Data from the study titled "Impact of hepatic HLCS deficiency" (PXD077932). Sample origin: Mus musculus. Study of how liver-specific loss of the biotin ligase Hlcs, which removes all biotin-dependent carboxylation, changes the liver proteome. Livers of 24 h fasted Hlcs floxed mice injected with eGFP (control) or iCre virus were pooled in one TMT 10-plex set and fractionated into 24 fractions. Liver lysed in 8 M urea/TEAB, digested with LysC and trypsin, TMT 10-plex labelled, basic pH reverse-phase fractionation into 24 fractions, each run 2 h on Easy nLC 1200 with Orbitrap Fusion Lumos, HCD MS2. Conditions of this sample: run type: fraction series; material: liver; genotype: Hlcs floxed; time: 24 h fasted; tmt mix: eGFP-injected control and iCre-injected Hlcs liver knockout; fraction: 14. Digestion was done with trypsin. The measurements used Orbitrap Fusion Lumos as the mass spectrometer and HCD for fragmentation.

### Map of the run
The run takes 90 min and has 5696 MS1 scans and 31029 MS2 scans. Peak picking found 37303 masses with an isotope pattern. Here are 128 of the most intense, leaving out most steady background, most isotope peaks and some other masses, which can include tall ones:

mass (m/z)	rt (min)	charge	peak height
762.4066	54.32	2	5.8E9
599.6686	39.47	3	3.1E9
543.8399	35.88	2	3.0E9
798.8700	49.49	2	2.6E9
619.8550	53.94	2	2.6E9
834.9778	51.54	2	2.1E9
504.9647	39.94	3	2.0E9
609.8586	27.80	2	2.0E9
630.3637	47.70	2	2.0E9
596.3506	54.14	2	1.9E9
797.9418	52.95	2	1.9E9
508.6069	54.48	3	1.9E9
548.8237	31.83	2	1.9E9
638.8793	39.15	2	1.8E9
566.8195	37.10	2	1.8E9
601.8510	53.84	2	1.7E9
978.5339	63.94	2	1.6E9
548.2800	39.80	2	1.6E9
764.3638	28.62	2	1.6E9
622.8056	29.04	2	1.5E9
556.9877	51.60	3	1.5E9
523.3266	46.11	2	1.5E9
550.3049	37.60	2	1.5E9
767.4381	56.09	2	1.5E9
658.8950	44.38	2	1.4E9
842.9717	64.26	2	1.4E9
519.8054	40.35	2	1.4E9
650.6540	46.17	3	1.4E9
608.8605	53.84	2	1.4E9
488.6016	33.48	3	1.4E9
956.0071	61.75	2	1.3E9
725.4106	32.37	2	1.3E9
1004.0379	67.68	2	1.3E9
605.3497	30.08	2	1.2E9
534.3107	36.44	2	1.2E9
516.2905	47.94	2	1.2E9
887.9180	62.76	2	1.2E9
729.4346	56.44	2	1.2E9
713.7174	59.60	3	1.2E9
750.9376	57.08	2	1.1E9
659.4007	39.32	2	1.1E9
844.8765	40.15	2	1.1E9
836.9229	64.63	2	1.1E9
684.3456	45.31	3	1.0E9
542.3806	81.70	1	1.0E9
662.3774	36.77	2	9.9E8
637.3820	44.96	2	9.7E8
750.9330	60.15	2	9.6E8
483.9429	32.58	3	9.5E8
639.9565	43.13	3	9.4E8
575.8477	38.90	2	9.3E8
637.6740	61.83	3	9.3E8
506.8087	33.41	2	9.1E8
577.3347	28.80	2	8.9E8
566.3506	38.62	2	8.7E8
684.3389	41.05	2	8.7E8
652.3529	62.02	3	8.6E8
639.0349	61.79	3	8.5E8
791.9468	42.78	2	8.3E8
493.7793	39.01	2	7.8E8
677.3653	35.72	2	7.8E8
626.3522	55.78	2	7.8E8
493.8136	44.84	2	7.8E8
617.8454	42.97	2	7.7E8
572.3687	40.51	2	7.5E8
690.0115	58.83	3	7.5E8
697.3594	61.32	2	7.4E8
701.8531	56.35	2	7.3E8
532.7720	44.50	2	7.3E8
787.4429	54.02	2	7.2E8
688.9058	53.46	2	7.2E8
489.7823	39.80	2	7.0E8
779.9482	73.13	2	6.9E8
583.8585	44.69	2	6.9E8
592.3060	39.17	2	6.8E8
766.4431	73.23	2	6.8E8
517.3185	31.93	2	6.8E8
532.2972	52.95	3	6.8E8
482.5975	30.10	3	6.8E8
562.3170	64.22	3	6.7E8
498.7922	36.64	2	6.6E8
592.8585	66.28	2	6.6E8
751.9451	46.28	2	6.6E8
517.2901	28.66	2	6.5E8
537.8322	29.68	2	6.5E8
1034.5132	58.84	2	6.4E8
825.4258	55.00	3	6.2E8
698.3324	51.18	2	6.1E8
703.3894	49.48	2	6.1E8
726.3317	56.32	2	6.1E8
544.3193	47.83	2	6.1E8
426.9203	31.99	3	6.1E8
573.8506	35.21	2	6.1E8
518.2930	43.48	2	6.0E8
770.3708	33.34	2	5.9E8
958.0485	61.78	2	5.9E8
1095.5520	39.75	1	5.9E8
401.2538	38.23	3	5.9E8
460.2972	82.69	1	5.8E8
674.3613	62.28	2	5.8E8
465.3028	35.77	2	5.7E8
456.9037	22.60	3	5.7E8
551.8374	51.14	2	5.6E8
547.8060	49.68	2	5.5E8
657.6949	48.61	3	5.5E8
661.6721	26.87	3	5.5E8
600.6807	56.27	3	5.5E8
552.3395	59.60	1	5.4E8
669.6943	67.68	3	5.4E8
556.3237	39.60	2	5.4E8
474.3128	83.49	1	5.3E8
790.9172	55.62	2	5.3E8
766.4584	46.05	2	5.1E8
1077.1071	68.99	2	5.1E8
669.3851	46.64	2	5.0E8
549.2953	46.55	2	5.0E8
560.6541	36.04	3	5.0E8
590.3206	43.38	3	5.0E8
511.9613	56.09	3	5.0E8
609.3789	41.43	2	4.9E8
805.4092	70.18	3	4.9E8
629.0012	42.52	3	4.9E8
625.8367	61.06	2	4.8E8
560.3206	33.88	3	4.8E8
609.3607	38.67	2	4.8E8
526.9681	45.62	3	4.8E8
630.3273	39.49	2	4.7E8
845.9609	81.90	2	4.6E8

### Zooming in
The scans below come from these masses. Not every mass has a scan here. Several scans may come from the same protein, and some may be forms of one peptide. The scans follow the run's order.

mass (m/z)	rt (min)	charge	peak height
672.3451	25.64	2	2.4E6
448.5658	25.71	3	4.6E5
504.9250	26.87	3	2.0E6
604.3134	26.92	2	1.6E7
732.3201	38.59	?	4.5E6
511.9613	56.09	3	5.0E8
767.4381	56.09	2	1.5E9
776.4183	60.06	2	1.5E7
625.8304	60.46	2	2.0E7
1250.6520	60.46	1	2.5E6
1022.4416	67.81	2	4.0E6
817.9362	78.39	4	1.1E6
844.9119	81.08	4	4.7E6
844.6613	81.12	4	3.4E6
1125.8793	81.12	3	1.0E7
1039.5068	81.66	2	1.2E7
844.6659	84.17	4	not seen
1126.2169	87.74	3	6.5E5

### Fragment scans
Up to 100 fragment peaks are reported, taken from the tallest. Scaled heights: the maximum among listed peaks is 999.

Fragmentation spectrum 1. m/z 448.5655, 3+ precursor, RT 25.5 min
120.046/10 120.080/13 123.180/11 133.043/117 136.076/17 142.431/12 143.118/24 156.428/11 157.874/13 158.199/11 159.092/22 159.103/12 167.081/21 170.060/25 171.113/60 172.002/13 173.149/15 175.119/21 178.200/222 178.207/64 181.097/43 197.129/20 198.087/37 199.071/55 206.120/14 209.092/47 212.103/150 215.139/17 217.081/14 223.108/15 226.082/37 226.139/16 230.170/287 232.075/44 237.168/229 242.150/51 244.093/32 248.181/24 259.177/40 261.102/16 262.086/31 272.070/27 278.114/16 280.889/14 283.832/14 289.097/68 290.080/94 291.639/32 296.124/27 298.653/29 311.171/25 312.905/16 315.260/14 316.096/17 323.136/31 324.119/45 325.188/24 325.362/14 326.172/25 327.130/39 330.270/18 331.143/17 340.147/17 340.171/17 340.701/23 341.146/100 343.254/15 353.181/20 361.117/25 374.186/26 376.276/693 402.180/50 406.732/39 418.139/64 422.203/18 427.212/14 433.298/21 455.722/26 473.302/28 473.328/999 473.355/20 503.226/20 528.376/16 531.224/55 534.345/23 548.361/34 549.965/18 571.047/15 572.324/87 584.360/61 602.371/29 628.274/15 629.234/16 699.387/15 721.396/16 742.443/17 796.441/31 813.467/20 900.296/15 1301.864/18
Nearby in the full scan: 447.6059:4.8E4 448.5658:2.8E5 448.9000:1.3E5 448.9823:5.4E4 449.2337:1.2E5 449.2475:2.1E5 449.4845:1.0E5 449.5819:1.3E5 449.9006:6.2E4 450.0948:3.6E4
Identified fragments: 133.043 imm C(cam) | 143.118 a2 | 171.113 b2 | 212.103 int PN | 226.082 int NE-18 | 230.170 whole tag | 232.075 int AC[Carbamidomethyl] | 237.168 y2^2 | 242.150 b3 | 244.093 int NE | 262.086 int C[Carbamidomethyl]E-28 | 272.070 int C[Carbamidomethyl]E-18 | 289.097 int GAC[Carbamidomethyl] | 290.080 int C[Carbamidomethyl]E | 323.136 int EPN-18 | 341.146 int EPN | 361.117 int AC[Carbamidomethyl]E | 374.186 a4 | 376.276 y1 | 402.180 b4 | 418.139 int GAC[Carbamidomethyl]E | 473.328 y2 | 503.226 a5 | 531.224 b5 | 584.360 y3-18 | 602.371 y3 | 628.274 b6 | 699.387 y4-17 | 796.441 y5-17 | 813.467 y5
Possible peptides:
#1 IGAC[Carbamidomethyl]EPNEPK[TMT6plex] (prob. 0.99)
Protein: ATP-dependent RNA helicase DHX29 (Dhx29, Q6PGC1)

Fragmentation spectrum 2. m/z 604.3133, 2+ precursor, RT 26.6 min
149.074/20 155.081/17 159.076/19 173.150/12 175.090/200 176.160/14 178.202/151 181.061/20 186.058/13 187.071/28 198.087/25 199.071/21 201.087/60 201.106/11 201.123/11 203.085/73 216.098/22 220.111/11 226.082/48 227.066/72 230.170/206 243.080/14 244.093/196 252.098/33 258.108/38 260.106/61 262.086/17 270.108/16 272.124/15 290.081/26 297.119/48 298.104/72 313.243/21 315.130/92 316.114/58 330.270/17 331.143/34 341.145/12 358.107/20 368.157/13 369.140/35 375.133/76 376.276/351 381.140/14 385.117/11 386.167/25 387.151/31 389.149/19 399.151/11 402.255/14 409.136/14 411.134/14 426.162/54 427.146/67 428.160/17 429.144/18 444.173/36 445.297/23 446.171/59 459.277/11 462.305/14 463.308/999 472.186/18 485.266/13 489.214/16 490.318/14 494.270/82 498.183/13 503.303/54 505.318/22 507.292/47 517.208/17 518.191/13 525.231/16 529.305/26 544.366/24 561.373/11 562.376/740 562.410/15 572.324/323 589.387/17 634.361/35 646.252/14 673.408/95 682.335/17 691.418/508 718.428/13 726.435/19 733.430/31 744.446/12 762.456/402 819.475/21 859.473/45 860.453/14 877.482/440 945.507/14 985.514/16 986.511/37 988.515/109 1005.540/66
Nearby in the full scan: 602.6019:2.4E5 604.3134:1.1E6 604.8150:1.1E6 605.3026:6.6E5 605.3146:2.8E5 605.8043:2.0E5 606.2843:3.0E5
Identified fragments: 159.076 int DA-28 | 175.090 a2 | 187.071 int DA | 201.087 int AE | 203.085 b2 | 216.098 int QD-28 | 230.170 whole tag | 244.093 int QD | 260.106 int MQ | 298.104 int DAE-18 | 315.130 int QDA | 316.114 int DAE | 331.143 b3 | 375.133 int MQD | 376.276 y1 | 428.160 b4-18 | 429.144 b4-17 | 444.173 int QDAE | 445.297 y2-18 | 446.171 b4 | 463.308 y2 | 489.214 a5 | 494.270 y7-18^2 | 517.208 b5 | 544.366 y3-18 | 562.376 y3 | 646.252 b6 | 673.408 y4-18 | 691.418 y4 | 744.446 y5-18 | 762.456 y5 | 859.473 y6-18 | 860.453 y6-17 | 877.482 y6 | 988.515 y7-17 | 1005.540 y7
Possible peptides:
#1 AMQDAEVSK[TMT6plex] (prob. 0.99)
Protein: Stress-70 protein, mitochondrial (Hspa9, P38647)

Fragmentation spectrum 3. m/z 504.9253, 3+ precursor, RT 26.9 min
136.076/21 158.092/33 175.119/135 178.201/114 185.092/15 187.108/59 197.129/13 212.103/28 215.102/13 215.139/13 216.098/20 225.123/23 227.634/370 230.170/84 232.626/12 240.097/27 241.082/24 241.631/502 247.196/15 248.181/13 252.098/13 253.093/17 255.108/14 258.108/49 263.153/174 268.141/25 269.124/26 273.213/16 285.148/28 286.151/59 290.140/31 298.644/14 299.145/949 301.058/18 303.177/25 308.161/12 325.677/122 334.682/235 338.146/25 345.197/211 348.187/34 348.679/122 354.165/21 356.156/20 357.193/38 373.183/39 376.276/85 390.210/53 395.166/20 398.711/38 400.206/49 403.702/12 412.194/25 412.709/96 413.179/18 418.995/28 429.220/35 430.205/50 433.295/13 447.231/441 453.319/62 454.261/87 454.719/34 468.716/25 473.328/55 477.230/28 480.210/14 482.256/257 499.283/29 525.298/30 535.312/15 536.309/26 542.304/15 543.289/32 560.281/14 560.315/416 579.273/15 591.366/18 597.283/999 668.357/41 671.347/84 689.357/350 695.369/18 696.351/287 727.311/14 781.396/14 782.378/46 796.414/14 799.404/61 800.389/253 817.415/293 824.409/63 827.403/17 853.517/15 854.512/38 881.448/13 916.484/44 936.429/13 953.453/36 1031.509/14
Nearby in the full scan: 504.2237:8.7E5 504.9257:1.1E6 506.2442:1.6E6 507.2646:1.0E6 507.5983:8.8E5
Identified fragments: 158.092 y1-17 | 175.119 y1 | 187.108 int DV-28 | 215.102 int DV | 216.098 int SQ | 230.170 whole tag | 232.626 b2-18^2 | 240.097 int QE-18 | 241.631 b2^2 | 253.093 int HD | 258.108 int QE | 286.151 y2-17 | 290.140 b3-18^2 | 299.145 b3^2 | 303.177 y2 | 345.197 b1 | 348.679 b4^2 | 373.183 y3-17 | 390.210 y3 | 400.206 y7-18^2 | 403.702 b5-18^2 | 412.709 b5^2 | 429.220 y4-18 | 430.205 y4-17 | 447.231 y4 | 454.261 a2 | 468.716 b6-17^2 | 477.230 b6^2 | 482.256 b2 | 542.304 y5-18 | 543.289 y5-17 | 560.315 y5 | 579.273 b3-18 | 597.283 b3 | 668.357 a4 | 671.347 y6-18 | 689.357 y6 | 696.351 b4 | 796.414 a5 | 799.404 y7-18 | 800.389 y7-17 | 817.415 y7 | 824.409 b5 | 916.484 y8 | 936.429 b6-17 | 953.453 b6 | 1031.509 y9
Possible peptides:
#1 [TMT6plex]-DHDVQELGSQR (prob. 0.99)
Protein: Ribonuclease P protein subunit p29 (Pop4, Q9CR08)

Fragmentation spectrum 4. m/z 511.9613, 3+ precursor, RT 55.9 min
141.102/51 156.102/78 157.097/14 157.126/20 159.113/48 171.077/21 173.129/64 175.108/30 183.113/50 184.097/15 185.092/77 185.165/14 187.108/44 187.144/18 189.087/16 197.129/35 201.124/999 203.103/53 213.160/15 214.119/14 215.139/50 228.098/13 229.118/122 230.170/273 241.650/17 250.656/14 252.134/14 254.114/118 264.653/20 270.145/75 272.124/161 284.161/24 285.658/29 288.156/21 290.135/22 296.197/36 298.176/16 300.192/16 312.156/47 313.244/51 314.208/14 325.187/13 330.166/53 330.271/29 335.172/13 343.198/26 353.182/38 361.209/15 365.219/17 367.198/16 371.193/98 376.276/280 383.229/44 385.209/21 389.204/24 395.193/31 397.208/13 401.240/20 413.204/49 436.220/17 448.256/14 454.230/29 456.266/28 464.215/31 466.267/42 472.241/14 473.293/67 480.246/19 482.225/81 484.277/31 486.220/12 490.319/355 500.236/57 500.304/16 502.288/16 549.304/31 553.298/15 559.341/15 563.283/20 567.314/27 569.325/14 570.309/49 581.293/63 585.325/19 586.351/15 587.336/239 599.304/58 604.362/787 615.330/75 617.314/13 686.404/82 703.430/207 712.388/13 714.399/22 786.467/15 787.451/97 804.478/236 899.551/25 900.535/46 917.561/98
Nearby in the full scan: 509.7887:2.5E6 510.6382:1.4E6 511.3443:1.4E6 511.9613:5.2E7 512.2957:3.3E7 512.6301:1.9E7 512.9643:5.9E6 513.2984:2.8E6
Identified fragments: 159.113 int SV-28 | 171.077 int TS-18 | 175.108 int TT-28 | 185.092 int TT-18 | 185.165 int VL-28 | 187.108 int SV | 187.144 int IT-28 | 189.087 int TS | 197.129 int IT-18 | 201.124 a2 | 203.103 int TT | 213.160 int VL | 214.119 int VN | 215.139 int IT | 229.118 b2 | 230.170 whole tag | 270.145 int TSV-18 | 272.124 int TTS-18 | 288.156 int TSV | 290.135 int TTS | 296.197 int VLT-18 | 300.192 int SVL | 312.156 b3-18 | 314.208 int VLT | 330.166 b3 | 376.276 y1 | 389.204 int TTSV | 401.240 int TSVL | 413.204 b4-18 | 473.293 y2-17 | 490.319 y2 | 500.236 b5-18 | 500.304 y7-17^2 | 586.351 y3-18 | 587.336 y3-17 | 599.304 b6-18 | 604.362 y3 | 617.314 b6 | 686.404 y4-17 | 703.430 y4 | 712.388 b7-18 | 786.467 y5-18 | 787.451 y5-17 | 804.478 y5 | 899.551 y6-18 | 900.535 y6-17 | 917.561 y6
Possible peptides:
#1 DITTSVLTVNNK[TMT6plex] (prob. 0.99)
Protein: Glycine N-methyltransferase (Gnmt, Q9QXF8)

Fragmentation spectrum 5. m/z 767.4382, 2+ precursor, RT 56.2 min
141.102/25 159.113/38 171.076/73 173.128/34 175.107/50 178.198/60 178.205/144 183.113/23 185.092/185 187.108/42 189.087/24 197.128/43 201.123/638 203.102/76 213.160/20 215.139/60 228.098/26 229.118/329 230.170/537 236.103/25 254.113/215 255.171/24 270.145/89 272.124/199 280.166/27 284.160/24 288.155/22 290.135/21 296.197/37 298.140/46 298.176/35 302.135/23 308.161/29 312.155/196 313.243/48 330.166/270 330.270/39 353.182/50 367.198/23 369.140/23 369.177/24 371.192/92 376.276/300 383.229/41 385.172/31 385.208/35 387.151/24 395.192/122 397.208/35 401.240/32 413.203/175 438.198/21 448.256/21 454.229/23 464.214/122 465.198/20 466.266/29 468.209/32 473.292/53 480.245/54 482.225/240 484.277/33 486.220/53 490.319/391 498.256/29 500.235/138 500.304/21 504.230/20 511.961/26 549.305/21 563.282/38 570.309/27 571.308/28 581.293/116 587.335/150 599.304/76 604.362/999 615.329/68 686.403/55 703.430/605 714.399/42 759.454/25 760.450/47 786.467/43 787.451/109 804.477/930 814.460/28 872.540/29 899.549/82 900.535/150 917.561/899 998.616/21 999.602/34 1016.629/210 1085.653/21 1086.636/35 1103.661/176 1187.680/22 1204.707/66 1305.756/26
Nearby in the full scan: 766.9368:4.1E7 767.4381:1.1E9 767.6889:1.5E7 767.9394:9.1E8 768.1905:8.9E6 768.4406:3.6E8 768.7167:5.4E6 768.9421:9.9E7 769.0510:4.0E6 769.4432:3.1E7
The same neutral mass as scan 4, in a different charge state and at about the same time. Shared peaks include that scan's b2, b3, y1, y2, y3, y4, y5 and y6.
Identified fragments: 159.113 int SV-28 | 171.076 int TS-18 | 175.107 int TT-28 | 185.092 int TT-18 | 187.108 int SV | 189.087 int TS | 197.128 int IT-18 | 201.123 a2 | 203.102 int TT | 213.160 int VL | 215.139 int IT | 229.118 b2 | 230.170 whole tag | 270.145 int TSV-18 | 272.124 int TTS-18 | 288.155 int TSV | 290.135 int TTS | 312.155 b3-18 | 330.166 b3 | 376.276 y1 | 401.240 int TSVL | 413.203 b4-18 | 473.292 y2-17 | 490.319 y2 | 500.235 b5-18 | 500.304 y7-17^2 | 587.335 y3-17 | 599.304 b6-18 | 604.362 y3 | 686.403 y4-17 | 703.430 y4 | 786.467 y5-18 | 787.451 y5-17 | 804.477 y5 | 899.549 y6-18 | 900.535 y6-17 | 917.561 y6 | 998.616 y7-18 | 999.602 y7-17 | 1016.629 y7 | 1085.653 y8-18 | 1086.636 y8-17 | 1103.661 y8 | 1187.680 y9-17 | 1204.707 y9 | 1305.756 y10
Possible peptides:
#1 DITTSVLTVNNK[TMT6plex] (prob. 0.99)
Protein: Glycine N-methyltransferase (Gnmt, Q9QXF8)

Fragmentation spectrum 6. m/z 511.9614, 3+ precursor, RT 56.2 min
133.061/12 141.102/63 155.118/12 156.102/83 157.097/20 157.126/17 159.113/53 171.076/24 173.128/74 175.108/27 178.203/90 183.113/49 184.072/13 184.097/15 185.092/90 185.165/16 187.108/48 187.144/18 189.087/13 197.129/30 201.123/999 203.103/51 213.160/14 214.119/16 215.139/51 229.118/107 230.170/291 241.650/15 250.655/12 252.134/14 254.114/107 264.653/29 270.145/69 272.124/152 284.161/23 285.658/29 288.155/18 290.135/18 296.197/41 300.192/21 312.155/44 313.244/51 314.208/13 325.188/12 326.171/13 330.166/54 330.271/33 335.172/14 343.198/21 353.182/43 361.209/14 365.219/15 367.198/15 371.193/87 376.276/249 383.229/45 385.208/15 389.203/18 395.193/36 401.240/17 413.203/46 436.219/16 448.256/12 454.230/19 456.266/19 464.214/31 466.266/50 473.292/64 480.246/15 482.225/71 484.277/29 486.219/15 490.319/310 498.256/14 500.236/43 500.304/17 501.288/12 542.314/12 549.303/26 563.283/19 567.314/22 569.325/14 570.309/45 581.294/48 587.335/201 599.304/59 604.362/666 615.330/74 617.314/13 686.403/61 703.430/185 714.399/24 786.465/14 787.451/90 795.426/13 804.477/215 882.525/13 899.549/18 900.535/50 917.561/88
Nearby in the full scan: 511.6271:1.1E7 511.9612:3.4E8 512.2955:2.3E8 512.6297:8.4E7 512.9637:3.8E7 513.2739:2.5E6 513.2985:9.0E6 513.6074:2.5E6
Same precursor as scan 4 and at about the same time. The peaks in common include scan 4's b3, b6, y1, y2, y3, y4, y5 and y6.
Identified fragments: 159.113 int SV-28 | 171.076 int TS-18 | 175.108 int TT-28 | 185.092 int TT-18 | 185.165 int VL-28 | 187.108 int SV | 187.144 int IT-28 | 189.087 int TS | 197.129 int IT-18 | 201.123 a2 | 203.103 int TT | 213.160 int VL | 214.119 int VN | 215.139 int IT | 229.118 b2 | 230.170 whole tag | 270.145 int TSV-18 | 272.124 int TTS-18 | 288.155 int TSV | 290.135 int TTS | 296.197 int VLT-18 | 300.192 int SVL | 312.155 b3-18 | 314.208 int VLT | 330.166 b3 | 376.276 y1 | 389.203 int TTSV | 401.240 int TSVL | 413.203 b4-18 | 473.292 y2-17 | 490.319 y2 | 500.236 b5-18 | 500.304 y7-17^2 | 587.335 y3-17 | 599.304 b6-18 | 604.362 y3 | 617.314 b6 | 686.403 y4-17 | 703.430 y4 | 786.465 y5-18 | 787.451 y5-17 | 804.477 y5 | 899.549 y6-18 | 900.535 y6-17 | 917.561 y6
Possible peptides:
#1 DITTSVLTVNNK[TMT6plex] (prob. 0.99)
Protein: Glycine N-methyltransferase (Gnmt, Q9QXF8)

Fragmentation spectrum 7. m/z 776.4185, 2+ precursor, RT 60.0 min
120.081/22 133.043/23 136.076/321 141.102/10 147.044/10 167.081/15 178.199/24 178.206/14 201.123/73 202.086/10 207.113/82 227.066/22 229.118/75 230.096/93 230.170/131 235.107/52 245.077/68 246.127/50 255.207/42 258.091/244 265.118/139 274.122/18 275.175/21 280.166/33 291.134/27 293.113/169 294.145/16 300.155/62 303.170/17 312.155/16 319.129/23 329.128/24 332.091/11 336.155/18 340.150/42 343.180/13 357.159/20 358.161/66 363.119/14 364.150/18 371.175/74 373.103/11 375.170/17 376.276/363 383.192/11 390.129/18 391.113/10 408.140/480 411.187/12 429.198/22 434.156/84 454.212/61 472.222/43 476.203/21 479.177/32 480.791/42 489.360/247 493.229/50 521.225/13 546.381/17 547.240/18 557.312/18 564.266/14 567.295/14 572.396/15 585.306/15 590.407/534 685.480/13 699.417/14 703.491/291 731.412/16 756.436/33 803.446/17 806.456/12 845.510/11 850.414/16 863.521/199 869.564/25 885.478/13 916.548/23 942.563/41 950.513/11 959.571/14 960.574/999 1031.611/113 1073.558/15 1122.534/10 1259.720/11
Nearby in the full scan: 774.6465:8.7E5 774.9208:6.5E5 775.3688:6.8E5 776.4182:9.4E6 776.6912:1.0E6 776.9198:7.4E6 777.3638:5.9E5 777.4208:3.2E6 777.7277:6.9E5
Identified fragments: 133.043 imm C(cam) | 136.076 imm Y | 201.123 int DL-28 | 227.066 int ED-18 | 229.118 int DL | 230.096 int PC[Carbamidomethyl]-28 | 230.170 whole tag | 245.077 int ED | 246.127 int C[Carbamidomethyl]I-28 | 258.091 int PC[Carbamidomethyl] | 265.118 a2 | 274.122 int C[Carbamidomethyl]I | 293.113 b2 | 300.155 int DLA | 329.128 int APC[Carbamidomethyl] | 340.150 int EDL-18 | 357.159 int C[Carbamidomethyl]IT-18 | 358.161 int EDL | 371.175 int PC[Carbamidomethyl]I | 375.170 int C[Carbamidomethyl]IT | 376.276 y1 | 390.129 b3-18 | 408.140 b3 | 429.198 int EDLA | 472.222 int PC[Carbamidomethyl]IT | 480.791 y6^2 | 489.360 y2 | 493.229 a4 | 521.225 b4 | 572.396 y3-18 | 585.306 int PC[Carbamidomethyl]ITL | 590.407 y3 | 685.480 y4-18 | 703.491 y4 | 845.510 y5-18 | 863.521 y5 | 942.563 y6-18 | 960.574 y6 | 1031.611 y7 | 1259.720 y9
Possible peptides:
#1 YEDLAPC[Carbamidomethyl]ITLK[TMT6plex] (prob. 0.99)
Protein: Tripeptidyl-peptidase 2 (Tpp2, Q64514)

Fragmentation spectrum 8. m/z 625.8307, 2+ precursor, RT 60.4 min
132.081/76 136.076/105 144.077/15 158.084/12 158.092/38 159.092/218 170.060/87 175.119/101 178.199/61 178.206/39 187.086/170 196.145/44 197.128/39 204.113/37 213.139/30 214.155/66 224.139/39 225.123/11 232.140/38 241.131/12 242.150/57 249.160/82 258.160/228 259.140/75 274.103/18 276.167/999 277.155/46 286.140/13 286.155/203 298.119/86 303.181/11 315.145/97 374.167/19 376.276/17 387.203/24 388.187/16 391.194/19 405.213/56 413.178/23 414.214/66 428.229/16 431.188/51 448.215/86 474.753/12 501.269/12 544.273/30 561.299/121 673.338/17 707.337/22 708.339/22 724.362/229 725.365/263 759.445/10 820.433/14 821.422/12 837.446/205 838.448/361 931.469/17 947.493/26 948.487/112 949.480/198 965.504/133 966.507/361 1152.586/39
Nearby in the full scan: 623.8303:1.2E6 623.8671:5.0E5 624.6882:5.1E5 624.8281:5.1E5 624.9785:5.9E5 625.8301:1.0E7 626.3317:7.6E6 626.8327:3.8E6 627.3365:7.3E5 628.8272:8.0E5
Identified fragments: 136.076 imm Y | 158.092 y1-17 | 159.092 imm W | 175.119 y1 | 214.155 int QL-28 | 242.150 int QL | 249.160 int LY-28 | 258.160 a2 | 259.140 y2-17 | 274.103 int GDT | 276.167 y2 | 277.155 int LY | 286.140 int IGD | 286.155 b2 | 315.145 int WQ | 374.167 y3-17 | 391.194 y3 | 405.213 int QLY | 414.214 b3 | 428.229 int WQL | 431.188 y4-17 | 448.215 y4 | 544.273 y5-17 | 561.299 y5 | 673.338 b5-17 | 707.337 y6-17 | 724.362 y6 | 837.446 y7 | 947.493 y8-18 | 948.487 y8-17 | 965.504 y8
Possible peptides:
#1 VWQLYIGDTR (prob. 0.98)
Protein: Glycine N-methyltransferase (Gnmt, Q9QXF8)

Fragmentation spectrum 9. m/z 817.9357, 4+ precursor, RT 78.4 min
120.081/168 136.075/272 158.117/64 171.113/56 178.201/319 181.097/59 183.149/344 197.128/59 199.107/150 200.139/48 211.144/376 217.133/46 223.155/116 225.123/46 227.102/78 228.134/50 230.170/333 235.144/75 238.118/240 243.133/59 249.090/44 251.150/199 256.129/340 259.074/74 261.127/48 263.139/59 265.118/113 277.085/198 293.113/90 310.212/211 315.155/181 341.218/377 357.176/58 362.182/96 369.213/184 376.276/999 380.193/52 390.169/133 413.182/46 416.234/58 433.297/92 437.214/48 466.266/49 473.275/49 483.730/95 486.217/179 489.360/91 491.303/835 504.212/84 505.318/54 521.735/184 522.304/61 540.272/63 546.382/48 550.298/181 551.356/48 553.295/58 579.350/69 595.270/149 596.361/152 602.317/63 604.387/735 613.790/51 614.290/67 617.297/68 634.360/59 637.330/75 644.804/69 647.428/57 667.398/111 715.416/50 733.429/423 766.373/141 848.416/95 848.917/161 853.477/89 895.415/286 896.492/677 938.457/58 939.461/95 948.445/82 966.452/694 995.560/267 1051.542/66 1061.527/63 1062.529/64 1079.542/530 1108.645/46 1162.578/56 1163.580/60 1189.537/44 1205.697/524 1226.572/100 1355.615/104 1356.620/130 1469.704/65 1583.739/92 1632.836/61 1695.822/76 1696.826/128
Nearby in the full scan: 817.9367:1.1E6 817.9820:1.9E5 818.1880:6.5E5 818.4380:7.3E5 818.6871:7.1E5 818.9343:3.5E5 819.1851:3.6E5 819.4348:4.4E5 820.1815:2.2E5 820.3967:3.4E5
Identified fragments: 136.075 imm Y | 171.113 int GL | 181.097 int PT-18 | 183.149 int LP-28 | 199.107 int PT | 200.139 int LN-28 | 211.144 int LP | 223.155 a2 | 225.123 int LE-18 | 228.134 int LN | 230.170 whole tag | 235.144 int VY-28 | 238.118 int PTG-18 | 243.133 int LE | 249.090 int M[Oxidation]E-28 | 251.150 b2 | 256.129 int PTG | 259.074 int M[Oxidation]E-18 | 261.127 int IM[Oxidation] | 263.139 int VY | 265.118 int YE-28 | 277.085 int M[Oxidation]E | 293.113 int YE | 310.212 int PIV | 341.218 int LNL | 357.176 int ELN | 362.182 b3-18 | 369.213 int LPTG | 376.276 y1 | 380.193 b3 | 390.169 int IM[Oxidation]E | 437.214 b4 | 466.266 int PTGIP | 473.275 int PIVY | 483.730 b9^2 | 491.303 y2 | 504.212 int M[Oxidation]ELN | 522.304 a5 | 540.272 b10^2 | 550.298 b5 | 579.350 int PTGIPI | 602.317 int PIVYE | 604.387 y3 | 613.790 b11^2 | 614.290 b11^2 13C | 637.330 b6 | 715.416 y4-18 | 733.429 y4 | 766.373 b7 | 848.416 b15^2 | 848.917 b15^2 13C | 895.415 b8 | 896.492 y5 | 938.457 b17-18^2 | 948.445 b9-18 | 966.452 b9 | 995.560 y6 | 1051.542 a10 | 1061.527 b10-18 | 1062.529 b10-18 13C | 1079.542 b10 | 1108.645 y7 | 1162.578 b11-64 | 1163.580 b11-64 13C | 1205.697 y8 | 1226.572 b11 | 1355.615 b12 | 1356.620 b12 13C | 1695.822 b15 | 1696.826 b15 13C
Possible peptides:
#1 HLEGLSEEAIM[Oxidation]ELNLPTGIPIVYELDK[TMT6plex] (prob. 0.99)
Protein: Phosphoglycerate mutase 1 (Pgam1, Q9DBJ1)

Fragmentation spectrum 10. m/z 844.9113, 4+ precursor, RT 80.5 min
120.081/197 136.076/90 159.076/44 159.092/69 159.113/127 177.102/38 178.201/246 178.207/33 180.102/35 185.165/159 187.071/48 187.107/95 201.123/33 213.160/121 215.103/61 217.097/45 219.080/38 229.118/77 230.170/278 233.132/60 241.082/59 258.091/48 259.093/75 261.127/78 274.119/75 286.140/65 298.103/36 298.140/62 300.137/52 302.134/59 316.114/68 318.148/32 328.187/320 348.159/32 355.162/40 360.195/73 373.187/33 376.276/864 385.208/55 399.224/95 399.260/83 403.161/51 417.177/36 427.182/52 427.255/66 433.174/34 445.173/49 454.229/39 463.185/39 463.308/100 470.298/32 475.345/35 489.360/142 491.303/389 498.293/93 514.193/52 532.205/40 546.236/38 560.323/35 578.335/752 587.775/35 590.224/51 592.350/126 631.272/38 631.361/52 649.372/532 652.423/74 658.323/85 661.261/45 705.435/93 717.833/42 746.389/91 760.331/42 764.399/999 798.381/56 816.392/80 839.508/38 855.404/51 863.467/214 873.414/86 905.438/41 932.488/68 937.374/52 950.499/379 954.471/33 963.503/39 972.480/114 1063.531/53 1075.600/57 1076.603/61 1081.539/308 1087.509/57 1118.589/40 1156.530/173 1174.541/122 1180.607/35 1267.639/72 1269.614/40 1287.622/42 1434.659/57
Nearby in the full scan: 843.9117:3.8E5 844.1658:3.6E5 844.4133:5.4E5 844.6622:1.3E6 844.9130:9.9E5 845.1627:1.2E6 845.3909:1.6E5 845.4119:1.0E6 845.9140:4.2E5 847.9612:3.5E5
Identified fragments: 120.081 imm F | 159.076 int GT | 159.113 int SV-28 | 185.165 int LV-28 | 187.071 int EG | 187.107 int SV | 201.123 int SI | 213.160 int LV | 215.103 int VD | 219.080 int MS | 229.118 int VE | 230.170 whole tag | 241.082 int EE-18 | 259.093 int EE | 286.140 int VDA | 298.103 int EEG-18 | 300.137 int SVM-18 | 302.134 int VDS | 316.114 int EEG | 318.148 int SVM | 376.276 y1 | 433.174 int MSVD | 463.185 int EEGF | 491.303 y2 | 560.323 y3-18 | 578.335 y3 | 631.361 y4-18 | 649.372 y4 | 746.389 y5-18 | 764.399 y5 | 863.467 y6 | 932.488 y7-18 | 950.499 y7 | 1063.531 y8-18 | 1081.539 y8 | 1180.607 y9 | 1267.639 y10
Possible peptides:
#1 [TMT6plex]-DVAC[Carbamidomethyl]GTGVDSIMLVEEGFSVMSVDASDK[TMT6plex] (prob. 0.90)
Protein: Glycine N-methyltransferase (Gnmt, Q9QXF8)

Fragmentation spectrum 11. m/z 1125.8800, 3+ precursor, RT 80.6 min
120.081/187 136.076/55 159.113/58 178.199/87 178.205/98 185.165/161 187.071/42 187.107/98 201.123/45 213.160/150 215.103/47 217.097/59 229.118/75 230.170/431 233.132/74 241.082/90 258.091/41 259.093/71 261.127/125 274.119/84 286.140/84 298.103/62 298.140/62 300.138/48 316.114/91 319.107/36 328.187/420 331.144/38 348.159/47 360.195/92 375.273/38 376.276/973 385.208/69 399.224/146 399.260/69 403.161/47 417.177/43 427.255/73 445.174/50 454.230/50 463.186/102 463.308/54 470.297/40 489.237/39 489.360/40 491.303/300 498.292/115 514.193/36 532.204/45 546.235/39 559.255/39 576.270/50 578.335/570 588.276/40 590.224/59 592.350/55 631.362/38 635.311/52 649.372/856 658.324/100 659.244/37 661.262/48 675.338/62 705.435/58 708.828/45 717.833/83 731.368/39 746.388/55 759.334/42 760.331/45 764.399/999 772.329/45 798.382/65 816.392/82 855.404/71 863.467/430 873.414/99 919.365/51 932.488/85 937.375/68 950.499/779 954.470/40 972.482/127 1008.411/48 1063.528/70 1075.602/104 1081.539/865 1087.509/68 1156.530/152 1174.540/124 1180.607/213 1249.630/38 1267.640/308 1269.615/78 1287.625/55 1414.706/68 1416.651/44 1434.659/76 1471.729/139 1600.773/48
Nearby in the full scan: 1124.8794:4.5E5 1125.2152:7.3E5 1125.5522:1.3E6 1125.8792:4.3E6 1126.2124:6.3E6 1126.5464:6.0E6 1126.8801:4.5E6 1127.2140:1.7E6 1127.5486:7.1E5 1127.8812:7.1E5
Against scan 10, the neutral mass is about 1.00 Da lighter. Recurring here: scan 10's y3, y4, y5, y6, y7, y8, y9 and y10.
Identified fragments: 120.081 imm F | 159.113 int SV-28 | 185.165 a2 | 187.071 int EG | 187.107 int SV | 201.123 int SI | 213.160 b2 | 215.103 int DV | 229.118 int LD | 230.170 whole tag | 233.132 int IM[Oxidation]-28 | 241.082 int EE-18 | 259.093 int EE | 261.127 int IM[Oxidation] | 286.140 int DVA | 298.103 int EEG-18 | 316.114 int EEG | 319.107 int C[Carbamidomethyl]GT | 328.187 b3 | 331.144 int VAC[Carbamidomethyl] | 348.159 int SIM[Oxidation] | 360.195 int M[Oxidation]LV | 376.276 y1 | 399.224 int LDVA | 399.260 a4 | 427.255 b4 | 463.186 int DSIM[Oxidation] | 470.297 a5 | 489.237 int M[Oxidation]LVE | 491.303 y2 | 498.292 b5 | 578.335 y3 | 631.362 y4-18 | 649.372 y4 | 658.324 b6 | 746.388 y5-18 | 764.399 y5 | 798.382 b8-18 | 816.392 b8 | 855.404 b9-18 | 863.467 y6 | 873.414 b9 | 932.488 y7-18 | 950.499 y7 | 954.470 b10-18 | 972.482 b10 | 1063.528 y8-18 | 1081.539 y8 | 1087.509 b11 | 1156.530 b12-18 | 1174.540 b12 | 1180.607 y9 | 1249.630 y10-18 | 1267.640 y10 | 1269.615 b13-18 | 1287.625 b13 | 1414.706 y11 | 1416.651 b14-18 | 1434.659 b14 | 1471.729 y12 | 1600.773 y13
Possible peptides:
#1 VLDVAC[Carbamidomethyl]GTGVDSIM[Oxidation]LVEEGFSVMSVDASDK[TMT6plex] (prob. 0.99)
Protein: Glycine N-methyltransferase (Gnmt, Q9QXF8)

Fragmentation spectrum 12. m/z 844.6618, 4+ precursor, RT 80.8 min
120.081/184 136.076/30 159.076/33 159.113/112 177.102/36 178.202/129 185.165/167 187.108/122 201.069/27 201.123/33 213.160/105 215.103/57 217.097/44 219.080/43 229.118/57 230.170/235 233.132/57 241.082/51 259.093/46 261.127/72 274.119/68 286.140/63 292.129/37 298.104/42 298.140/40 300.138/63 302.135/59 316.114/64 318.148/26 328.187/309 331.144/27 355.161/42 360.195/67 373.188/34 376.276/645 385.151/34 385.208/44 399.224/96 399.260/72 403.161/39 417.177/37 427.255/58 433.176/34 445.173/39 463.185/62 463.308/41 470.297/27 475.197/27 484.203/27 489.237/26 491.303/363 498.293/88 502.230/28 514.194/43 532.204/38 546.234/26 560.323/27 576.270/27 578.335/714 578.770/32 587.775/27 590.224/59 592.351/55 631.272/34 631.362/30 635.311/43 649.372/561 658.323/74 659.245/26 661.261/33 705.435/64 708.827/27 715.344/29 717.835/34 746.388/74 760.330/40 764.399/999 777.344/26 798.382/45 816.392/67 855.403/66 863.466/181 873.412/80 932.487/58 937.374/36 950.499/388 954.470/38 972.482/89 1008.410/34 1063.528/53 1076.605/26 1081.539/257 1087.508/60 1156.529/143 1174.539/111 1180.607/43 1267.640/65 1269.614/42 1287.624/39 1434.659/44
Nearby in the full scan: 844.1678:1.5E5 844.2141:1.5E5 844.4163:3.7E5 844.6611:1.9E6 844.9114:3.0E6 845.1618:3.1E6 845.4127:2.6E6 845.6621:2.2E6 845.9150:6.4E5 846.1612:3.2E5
The same neutral mass as scan 11, at another charge and at about the same time. Shared peaks include that scan's y3, y4, y5, y6, y7, y8, y9 and y10.
Identified fragments: 120.081 imm F | 159.076 int GT | 159.113 int SV-28 | 185.165 a2 | 187.108 int SV | 201.069 int MS-18 | 201.123 int SI | 213.160 b2 | 215.103 int DV | 219.080 int MS | 229.118 int LD | 230.170 whole tag | 233.132 int IM[Oxidation]-28 | 241.082 int EE-18 | 259.093 int EE | 261.127 int IM[Oxidation] | 274.119 int GFS-18 | 286.140 int DVA | 292.129 int GFS | 298.104 int EEG-18 | 300.138 int SVM-18 | 302.135 int VDS | 316.114 int EEG | 318.148 int SVM | 328.187 b3 | 331.144 int VAC[Carbamidomethyl] | 360.195 int M[Oxidation]LV | 376.276 y1 | 399.224 int LDVA | 399.260 a4 | 427.255 b4 | 433.176 int MSVD | 463.185 int DSIM[Oxidation] | 470.297 a5 | 489.237 int M[Oxidation]LVE | 491.303 y2 | 498.293 b5 | 560.323 y3-18 | 578.335 y3 | 631.362 y4-18 | 649.372 y4 | 658.323 b6 | 715.344 b7 | 746.388 y5-18 | 764.399 y5 | 798.382 b8-18 | 816.392 b8 | 855.403 b9-18 | 863.466 y6 | 873.412 b9 | 932.487 y7-18 | 950.499 y7 | 954.470 b10-18 | 972.482 b10 | 1063.528 y8-18 | 1081.539 y8 | 1087.508 b11 | 1156.529 b12-18 | 1174.539 b12 | 1180.607 y9 | 1267.640 y10 | 1269.614 b13-18 | 1287.624 b13 | 1434.659 b14
Possible peptides:
#1 VLDVAC[Carbamidomethyl]GTGVDSIM[Oxidation]LVEEGFSVMSVDASDK[TMT6plex] (prob. 0.99)
Protein: Glycine N-methyltransferase (Gnmt, Q9QXF8)

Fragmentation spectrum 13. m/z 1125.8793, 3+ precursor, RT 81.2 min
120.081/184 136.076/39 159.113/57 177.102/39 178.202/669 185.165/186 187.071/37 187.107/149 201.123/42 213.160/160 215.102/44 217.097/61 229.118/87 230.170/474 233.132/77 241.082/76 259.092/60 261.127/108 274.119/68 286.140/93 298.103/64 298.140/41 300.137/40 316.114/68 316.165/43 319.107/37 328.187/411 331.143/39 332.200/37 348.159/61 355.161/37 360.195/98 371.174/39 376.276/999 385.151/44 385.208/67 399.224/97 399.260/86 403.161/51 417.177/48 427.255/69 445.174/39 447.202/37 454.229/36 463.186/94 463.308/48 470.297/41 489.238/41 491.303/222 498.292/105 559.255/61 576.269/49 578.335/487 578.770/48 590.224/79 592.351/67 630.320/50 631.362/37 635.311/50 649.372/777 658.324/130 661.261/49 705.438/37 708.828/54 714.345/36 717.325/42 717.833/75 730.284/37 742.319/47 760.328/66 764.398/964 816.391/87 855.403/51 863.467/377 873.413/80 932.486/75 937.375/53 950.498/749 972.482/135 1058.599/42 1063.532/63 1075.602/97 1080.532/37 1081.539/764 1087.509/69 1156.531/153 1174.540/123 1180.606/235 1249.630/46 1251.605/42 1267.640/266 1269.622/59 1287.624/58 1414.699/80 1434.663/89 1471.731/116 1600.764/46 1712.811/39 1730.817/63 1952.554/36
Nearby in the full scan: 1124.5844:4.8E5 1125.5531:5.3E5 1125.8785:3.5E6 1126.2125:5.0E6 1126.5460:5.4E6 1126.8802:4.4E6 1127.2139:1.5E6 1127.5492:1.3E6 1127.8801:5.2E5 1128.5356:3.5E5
The same neutral mass as scan 12, in a different charge state and at about the same time. Shared peaks include scan 12's y3, y4, y5, y6, y7, y8, y9 and y10.
Identified fragments: 120.081 imm F | 159.113 int SV-28 | 185.165 a2 | 187.071 int EG | 187.107 int SV | 201.123 int SI | 213.160 b2 | 215.102 int DV | 229.118 int LD | 230.170 whole tag | 233.132 int IM[Oxidation]-28 | 241.082 int EE-18 | 259.092 int EE | 261.127 int IM[Oxidation] | 286.140 int DVA | 298.103 int EEG-18 | 316.114 int EEG | 319.107 int C[Carbamidomethyl]GT | 328.187 b3 | 331.143 int VAC[Carbamidomethyl] | 348.159 int SIM[Oxidation] | 360.195 int M[Oxidation]LV | 376.276 y1 | 399.224 int LDVA | 399.260 a4 | 427.255 b4 | 463.186 int DSIM[Oxidation] | 470.297 a5 | 489.238 int M[Oxidation]LVE | 491.303 y2 | 498.292 b5 | 578.335 y3 | 631.362 y4-18 | 649.372 y4 | 658.324 b6 | 764.398 y5 | 816.391 b8 | 855.403 b9-18 | 863.467 y6 | 873.413 b9 | 932.486 y7-18 | 950.498 y7 | 972.482 b10 | 1063.532 y8-18 | 1081.539 y8 | 1087.509 b11 | 1156.531 b12-18 | 1174.540 b12 | 1180.606 y9 | 1249.630 y10-18 | 1267.640 y10 | 1269.622 b13-18 | 1287.624 b13 | 1414.699 y11 | 1434.663 b14 | 1471.731 y12 | 1600.764 y13
Possible peptides:
#1 VLDVAC[Carbamidomethyl]GTGVDSIM[Oxidation]LVEEGFSVMSVDASDK[TMT6plex] (prob. 0.99)
Protein: Glycine N-methyltransferase (Gnmt, Q9QXF8)

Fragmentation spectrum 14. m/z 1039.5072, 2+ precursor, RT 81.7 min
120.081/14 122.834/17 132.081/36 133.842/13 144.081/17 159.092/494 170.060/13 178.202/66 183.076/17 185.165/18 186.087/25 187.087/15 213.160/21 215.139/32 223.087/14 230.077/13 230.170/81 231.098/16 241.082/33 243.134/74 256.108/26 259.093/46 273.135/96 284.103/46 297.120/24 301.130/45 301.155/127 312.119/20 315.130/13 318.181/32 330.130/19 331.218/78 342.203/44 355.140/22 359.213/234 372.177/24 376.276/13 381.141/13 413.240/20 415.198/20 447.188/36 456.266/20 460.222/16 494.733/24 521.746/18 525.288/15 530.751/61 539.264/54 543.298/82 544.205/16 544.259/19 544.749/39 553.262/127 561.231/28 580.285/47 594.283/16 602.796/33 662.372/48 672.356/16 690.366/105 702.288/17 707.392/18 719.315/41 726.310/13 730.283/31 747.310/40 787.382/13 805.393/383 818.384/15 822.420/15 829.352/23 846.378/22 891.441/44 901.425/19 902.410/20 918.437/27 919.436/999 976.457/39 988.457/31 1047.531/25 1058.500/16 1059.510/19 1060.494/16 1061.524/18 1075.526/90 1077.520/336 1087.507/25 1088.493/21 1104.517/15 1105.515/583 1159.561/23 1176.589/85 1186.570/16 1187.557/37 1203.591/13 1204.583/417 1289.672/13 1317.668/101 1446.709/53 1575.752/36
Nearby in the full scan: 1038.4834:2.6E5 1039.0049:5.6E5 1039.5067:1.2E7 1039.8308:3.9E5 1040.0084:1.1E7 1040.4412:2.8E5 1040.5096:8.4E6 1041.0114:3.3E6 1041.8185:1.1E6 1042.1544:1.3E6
Identified fragments: 120.081 imm F | 159.092 imm W | 185.165 int VI-28 | 186.087 int AN | 213.160 int VI | 215.139 int IE-28 | 230.077 int DN | 230.170 whole tag | 231.098 int EE-28 | 241.082 int EE-18 | 243.134 int IE | 259.093 int EE | 273.135 int NW-28 | 297.120 int EAN-18 | 301.130 int NW | 312.119 int EEA-18 | 315.130 int EAN | 318.181 y2 | 330.130 int EEA | 331.218 a1 | 342.203 int VIE | 359.213 b1 | 372.177 int IEE | 415.198 y3-17 | 447.188 int PSFD | 456.266 b2 | 525.288 b3-18 | 543.298 b3 | 561.231 int PSFDN | 662.372 a4 | 672.356 b4-18 | 690.366 b4 | 747.310 int PSFDNW | 787.382 b5-18 | 805.393 b5 | 891.441 a6 | 901.425 b6-18 | 902.410 b6-17 | 919.436 b6 | 1077.520 a7 | 1087.507 b7-18 | 1088.493 b7-17 | 1105.515 b7 | 1176.589 a8 | 1186.570 b8-18 | 1187.557 b8-17 | 1204.583 b8 | 1289.672 a9 | 1317.668 b9 | 1446.709 b10 | 1575.752 b11
Possible peptides:
#1 [TMT6plex]-EPSFDNWVIEEANWL (prob. 0.99)
Protein: Glycine N-methyltransferase (Gnmt, Q9QXF8)

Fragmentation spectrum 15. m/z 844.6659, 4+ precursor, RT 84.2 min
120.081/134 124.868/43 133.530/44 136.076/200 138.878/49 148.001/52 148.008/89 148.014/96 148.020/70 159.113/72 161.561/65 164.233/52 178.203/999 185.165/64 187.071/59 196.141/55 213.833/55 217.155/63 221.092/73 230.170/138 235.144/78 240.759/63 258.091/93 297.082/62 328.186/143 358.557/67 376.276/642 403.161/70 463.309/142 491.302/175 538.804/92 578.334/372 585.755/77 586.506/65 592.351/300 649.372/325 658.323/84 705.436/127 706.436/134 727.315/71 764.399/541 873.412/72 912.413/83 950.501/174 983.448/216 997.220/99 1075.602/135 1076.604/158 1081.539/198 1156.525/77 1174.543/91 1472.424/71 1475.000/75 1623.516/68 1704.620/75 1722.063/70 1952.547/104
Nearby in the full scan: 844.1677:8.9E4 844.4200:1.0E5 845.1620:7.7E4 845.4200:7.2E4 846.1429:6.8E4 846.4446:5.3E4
Same neutral mass as scan 11, at another charge, but 4 min later. Recurring here: that scan's b12, y1, y2, y3, y4, y5, y7 and y8.
Identified fragments: 120.081 imm F | 185.165 a2 | 230.170 whole tag | 328.186 b3 | 376.276 y1 | 491.302 y2 | 578.334 y3 | 649.372 y4 | 658.323 b6 | 764.399 y5 | 873.412 b9 | 950.501 y7 | 1081.539 y8 | 1156.525 b12-18 | 1174.543 b12
Possible peptides:
#1 VLDVAC[Carbamidomethyl]GTGVDSIM[Oxidation]LVEEGFSVMSVDASDK[TMT6plex] (prob. 0.85)
Protein: Glycine N-methyltransferase (Gnmt, Q9QXF8)

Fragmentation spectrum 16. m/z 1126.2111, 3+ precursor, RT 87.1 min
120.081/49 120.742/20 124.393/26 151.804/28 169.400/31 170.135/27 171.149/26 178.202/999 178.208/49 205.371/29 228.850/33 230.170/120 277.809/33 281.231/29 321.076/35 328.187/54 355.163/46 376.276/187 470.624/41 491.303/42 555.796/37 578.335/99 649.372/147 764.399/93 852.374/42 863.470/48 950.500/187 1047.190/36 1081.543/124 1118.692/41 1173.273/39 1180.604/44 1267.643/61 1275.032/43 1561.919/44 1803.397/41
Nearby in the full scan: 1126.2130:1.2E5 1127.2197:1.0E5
Same neutral mass as scan 10, at another charge, but 7 min later. Recurring here: scan 10's y3, y4, y5, y6, y7, y8, y9 and y10.
Identified fragments: 120.081 imm F | 230.170 whole tag | 376.276 y1 | 491.303 y2 | 578.335 y3 | 649.372 y4 | 764.399 y5 | 863.470 y6 | 950.500 y7 | 1081.543 y8 | 1180.604 y9 | 1267.643 y10
Possible peptides:
#1 [TMT6plex]-DVAC[Carbamidomethyl]GTGVDSIMLVEEGFSVMSVDASDK[TMT6plex] (prob. 0.90)
Protein: Glycine N-methyltransferase (Gnmt, Q9QXF8)

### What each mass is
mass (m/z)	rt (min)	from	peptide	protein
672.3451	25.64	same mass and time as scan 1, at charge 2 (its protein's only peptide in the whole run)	IGAC[Carbamidomethyl]EPNEPK[TMT6plex]	Dhx29 (rests on one peptide)
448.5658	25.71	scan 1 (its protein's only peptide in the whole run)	IGAC[Carbamidomethyl]EPNEPK[TMT6plex]	Dhx29 (rests on one peptide)
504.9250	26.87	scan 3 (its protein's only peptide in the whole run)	[TMT6plex]-DHDVQELGSQR	Pop4 (rests on one peptide)
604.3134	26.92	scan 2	AMQDAEVSK[TMT6plex]	Hspa9
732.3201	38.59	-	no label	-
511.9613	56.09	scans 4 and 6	DITTSVLTVNNK[TMT6plex]	Gnmt
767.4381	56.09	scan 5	DITTSVLTVNNK[TMT6plex]	Gnmt
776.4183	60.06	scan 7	YEDLAPC[Carbamidomethyl]ITLK[TMT6plex]	Tpp2
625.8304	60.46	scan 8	VWQLYIGDTR	Gnmt
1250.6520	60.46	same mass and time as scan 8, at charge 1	VWQLYIGDTR	Gnmt
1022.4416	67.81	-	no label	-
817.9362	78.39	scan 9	HLEGLSEEAIM[Oxidation]ELNLPTGIPIVYELDK[TMT6plex]	Pgam1
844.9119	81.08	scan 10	[TMT6plex]-DVAC[Carbamidomethyl]GTGVDSIMLVEEGFSVMSVDASDK[TMT6plex]	Gnmt
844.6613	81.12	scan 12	VLDVAC[Carbamidomethyl]GTGVDSIM[Oxidation]LVEEGFSVMSVDASDK[TMT6plex]	Gnmt
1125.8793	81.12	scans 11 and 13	VLDVAC[Carbamidomethyl]GTGVDSIM[Oxidation]LVEEGFSVMSVDASDK[TMT6plex]	Gnmt
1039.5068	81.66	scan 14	[TMT6plex]-EPSFDNWVIEEANWL	Gnmt
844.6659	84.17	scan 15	VLDVAC[Carbamidomethyl]GTGVDSIM[Oxidation]LVEEGFSVMSVDASDK[TMT6plex]	Gnmt
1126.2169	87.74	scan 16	[TMT6plex]-DVAC[Carbamidomethyl]GTGVDSIMLVEEGFSVMSVDASDK[TMT6plex]	Gnmt

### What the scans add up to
- Scans 4, 5, 6, 8, 10, 11, 12, 13, 14, 15 and 16: 5 peptides of Glycine N-methyltransferase (Gnmt, Q9QXF8). These scans cover residues 30-39, 61-90, 105-119 and 202-213 of its 293 residues.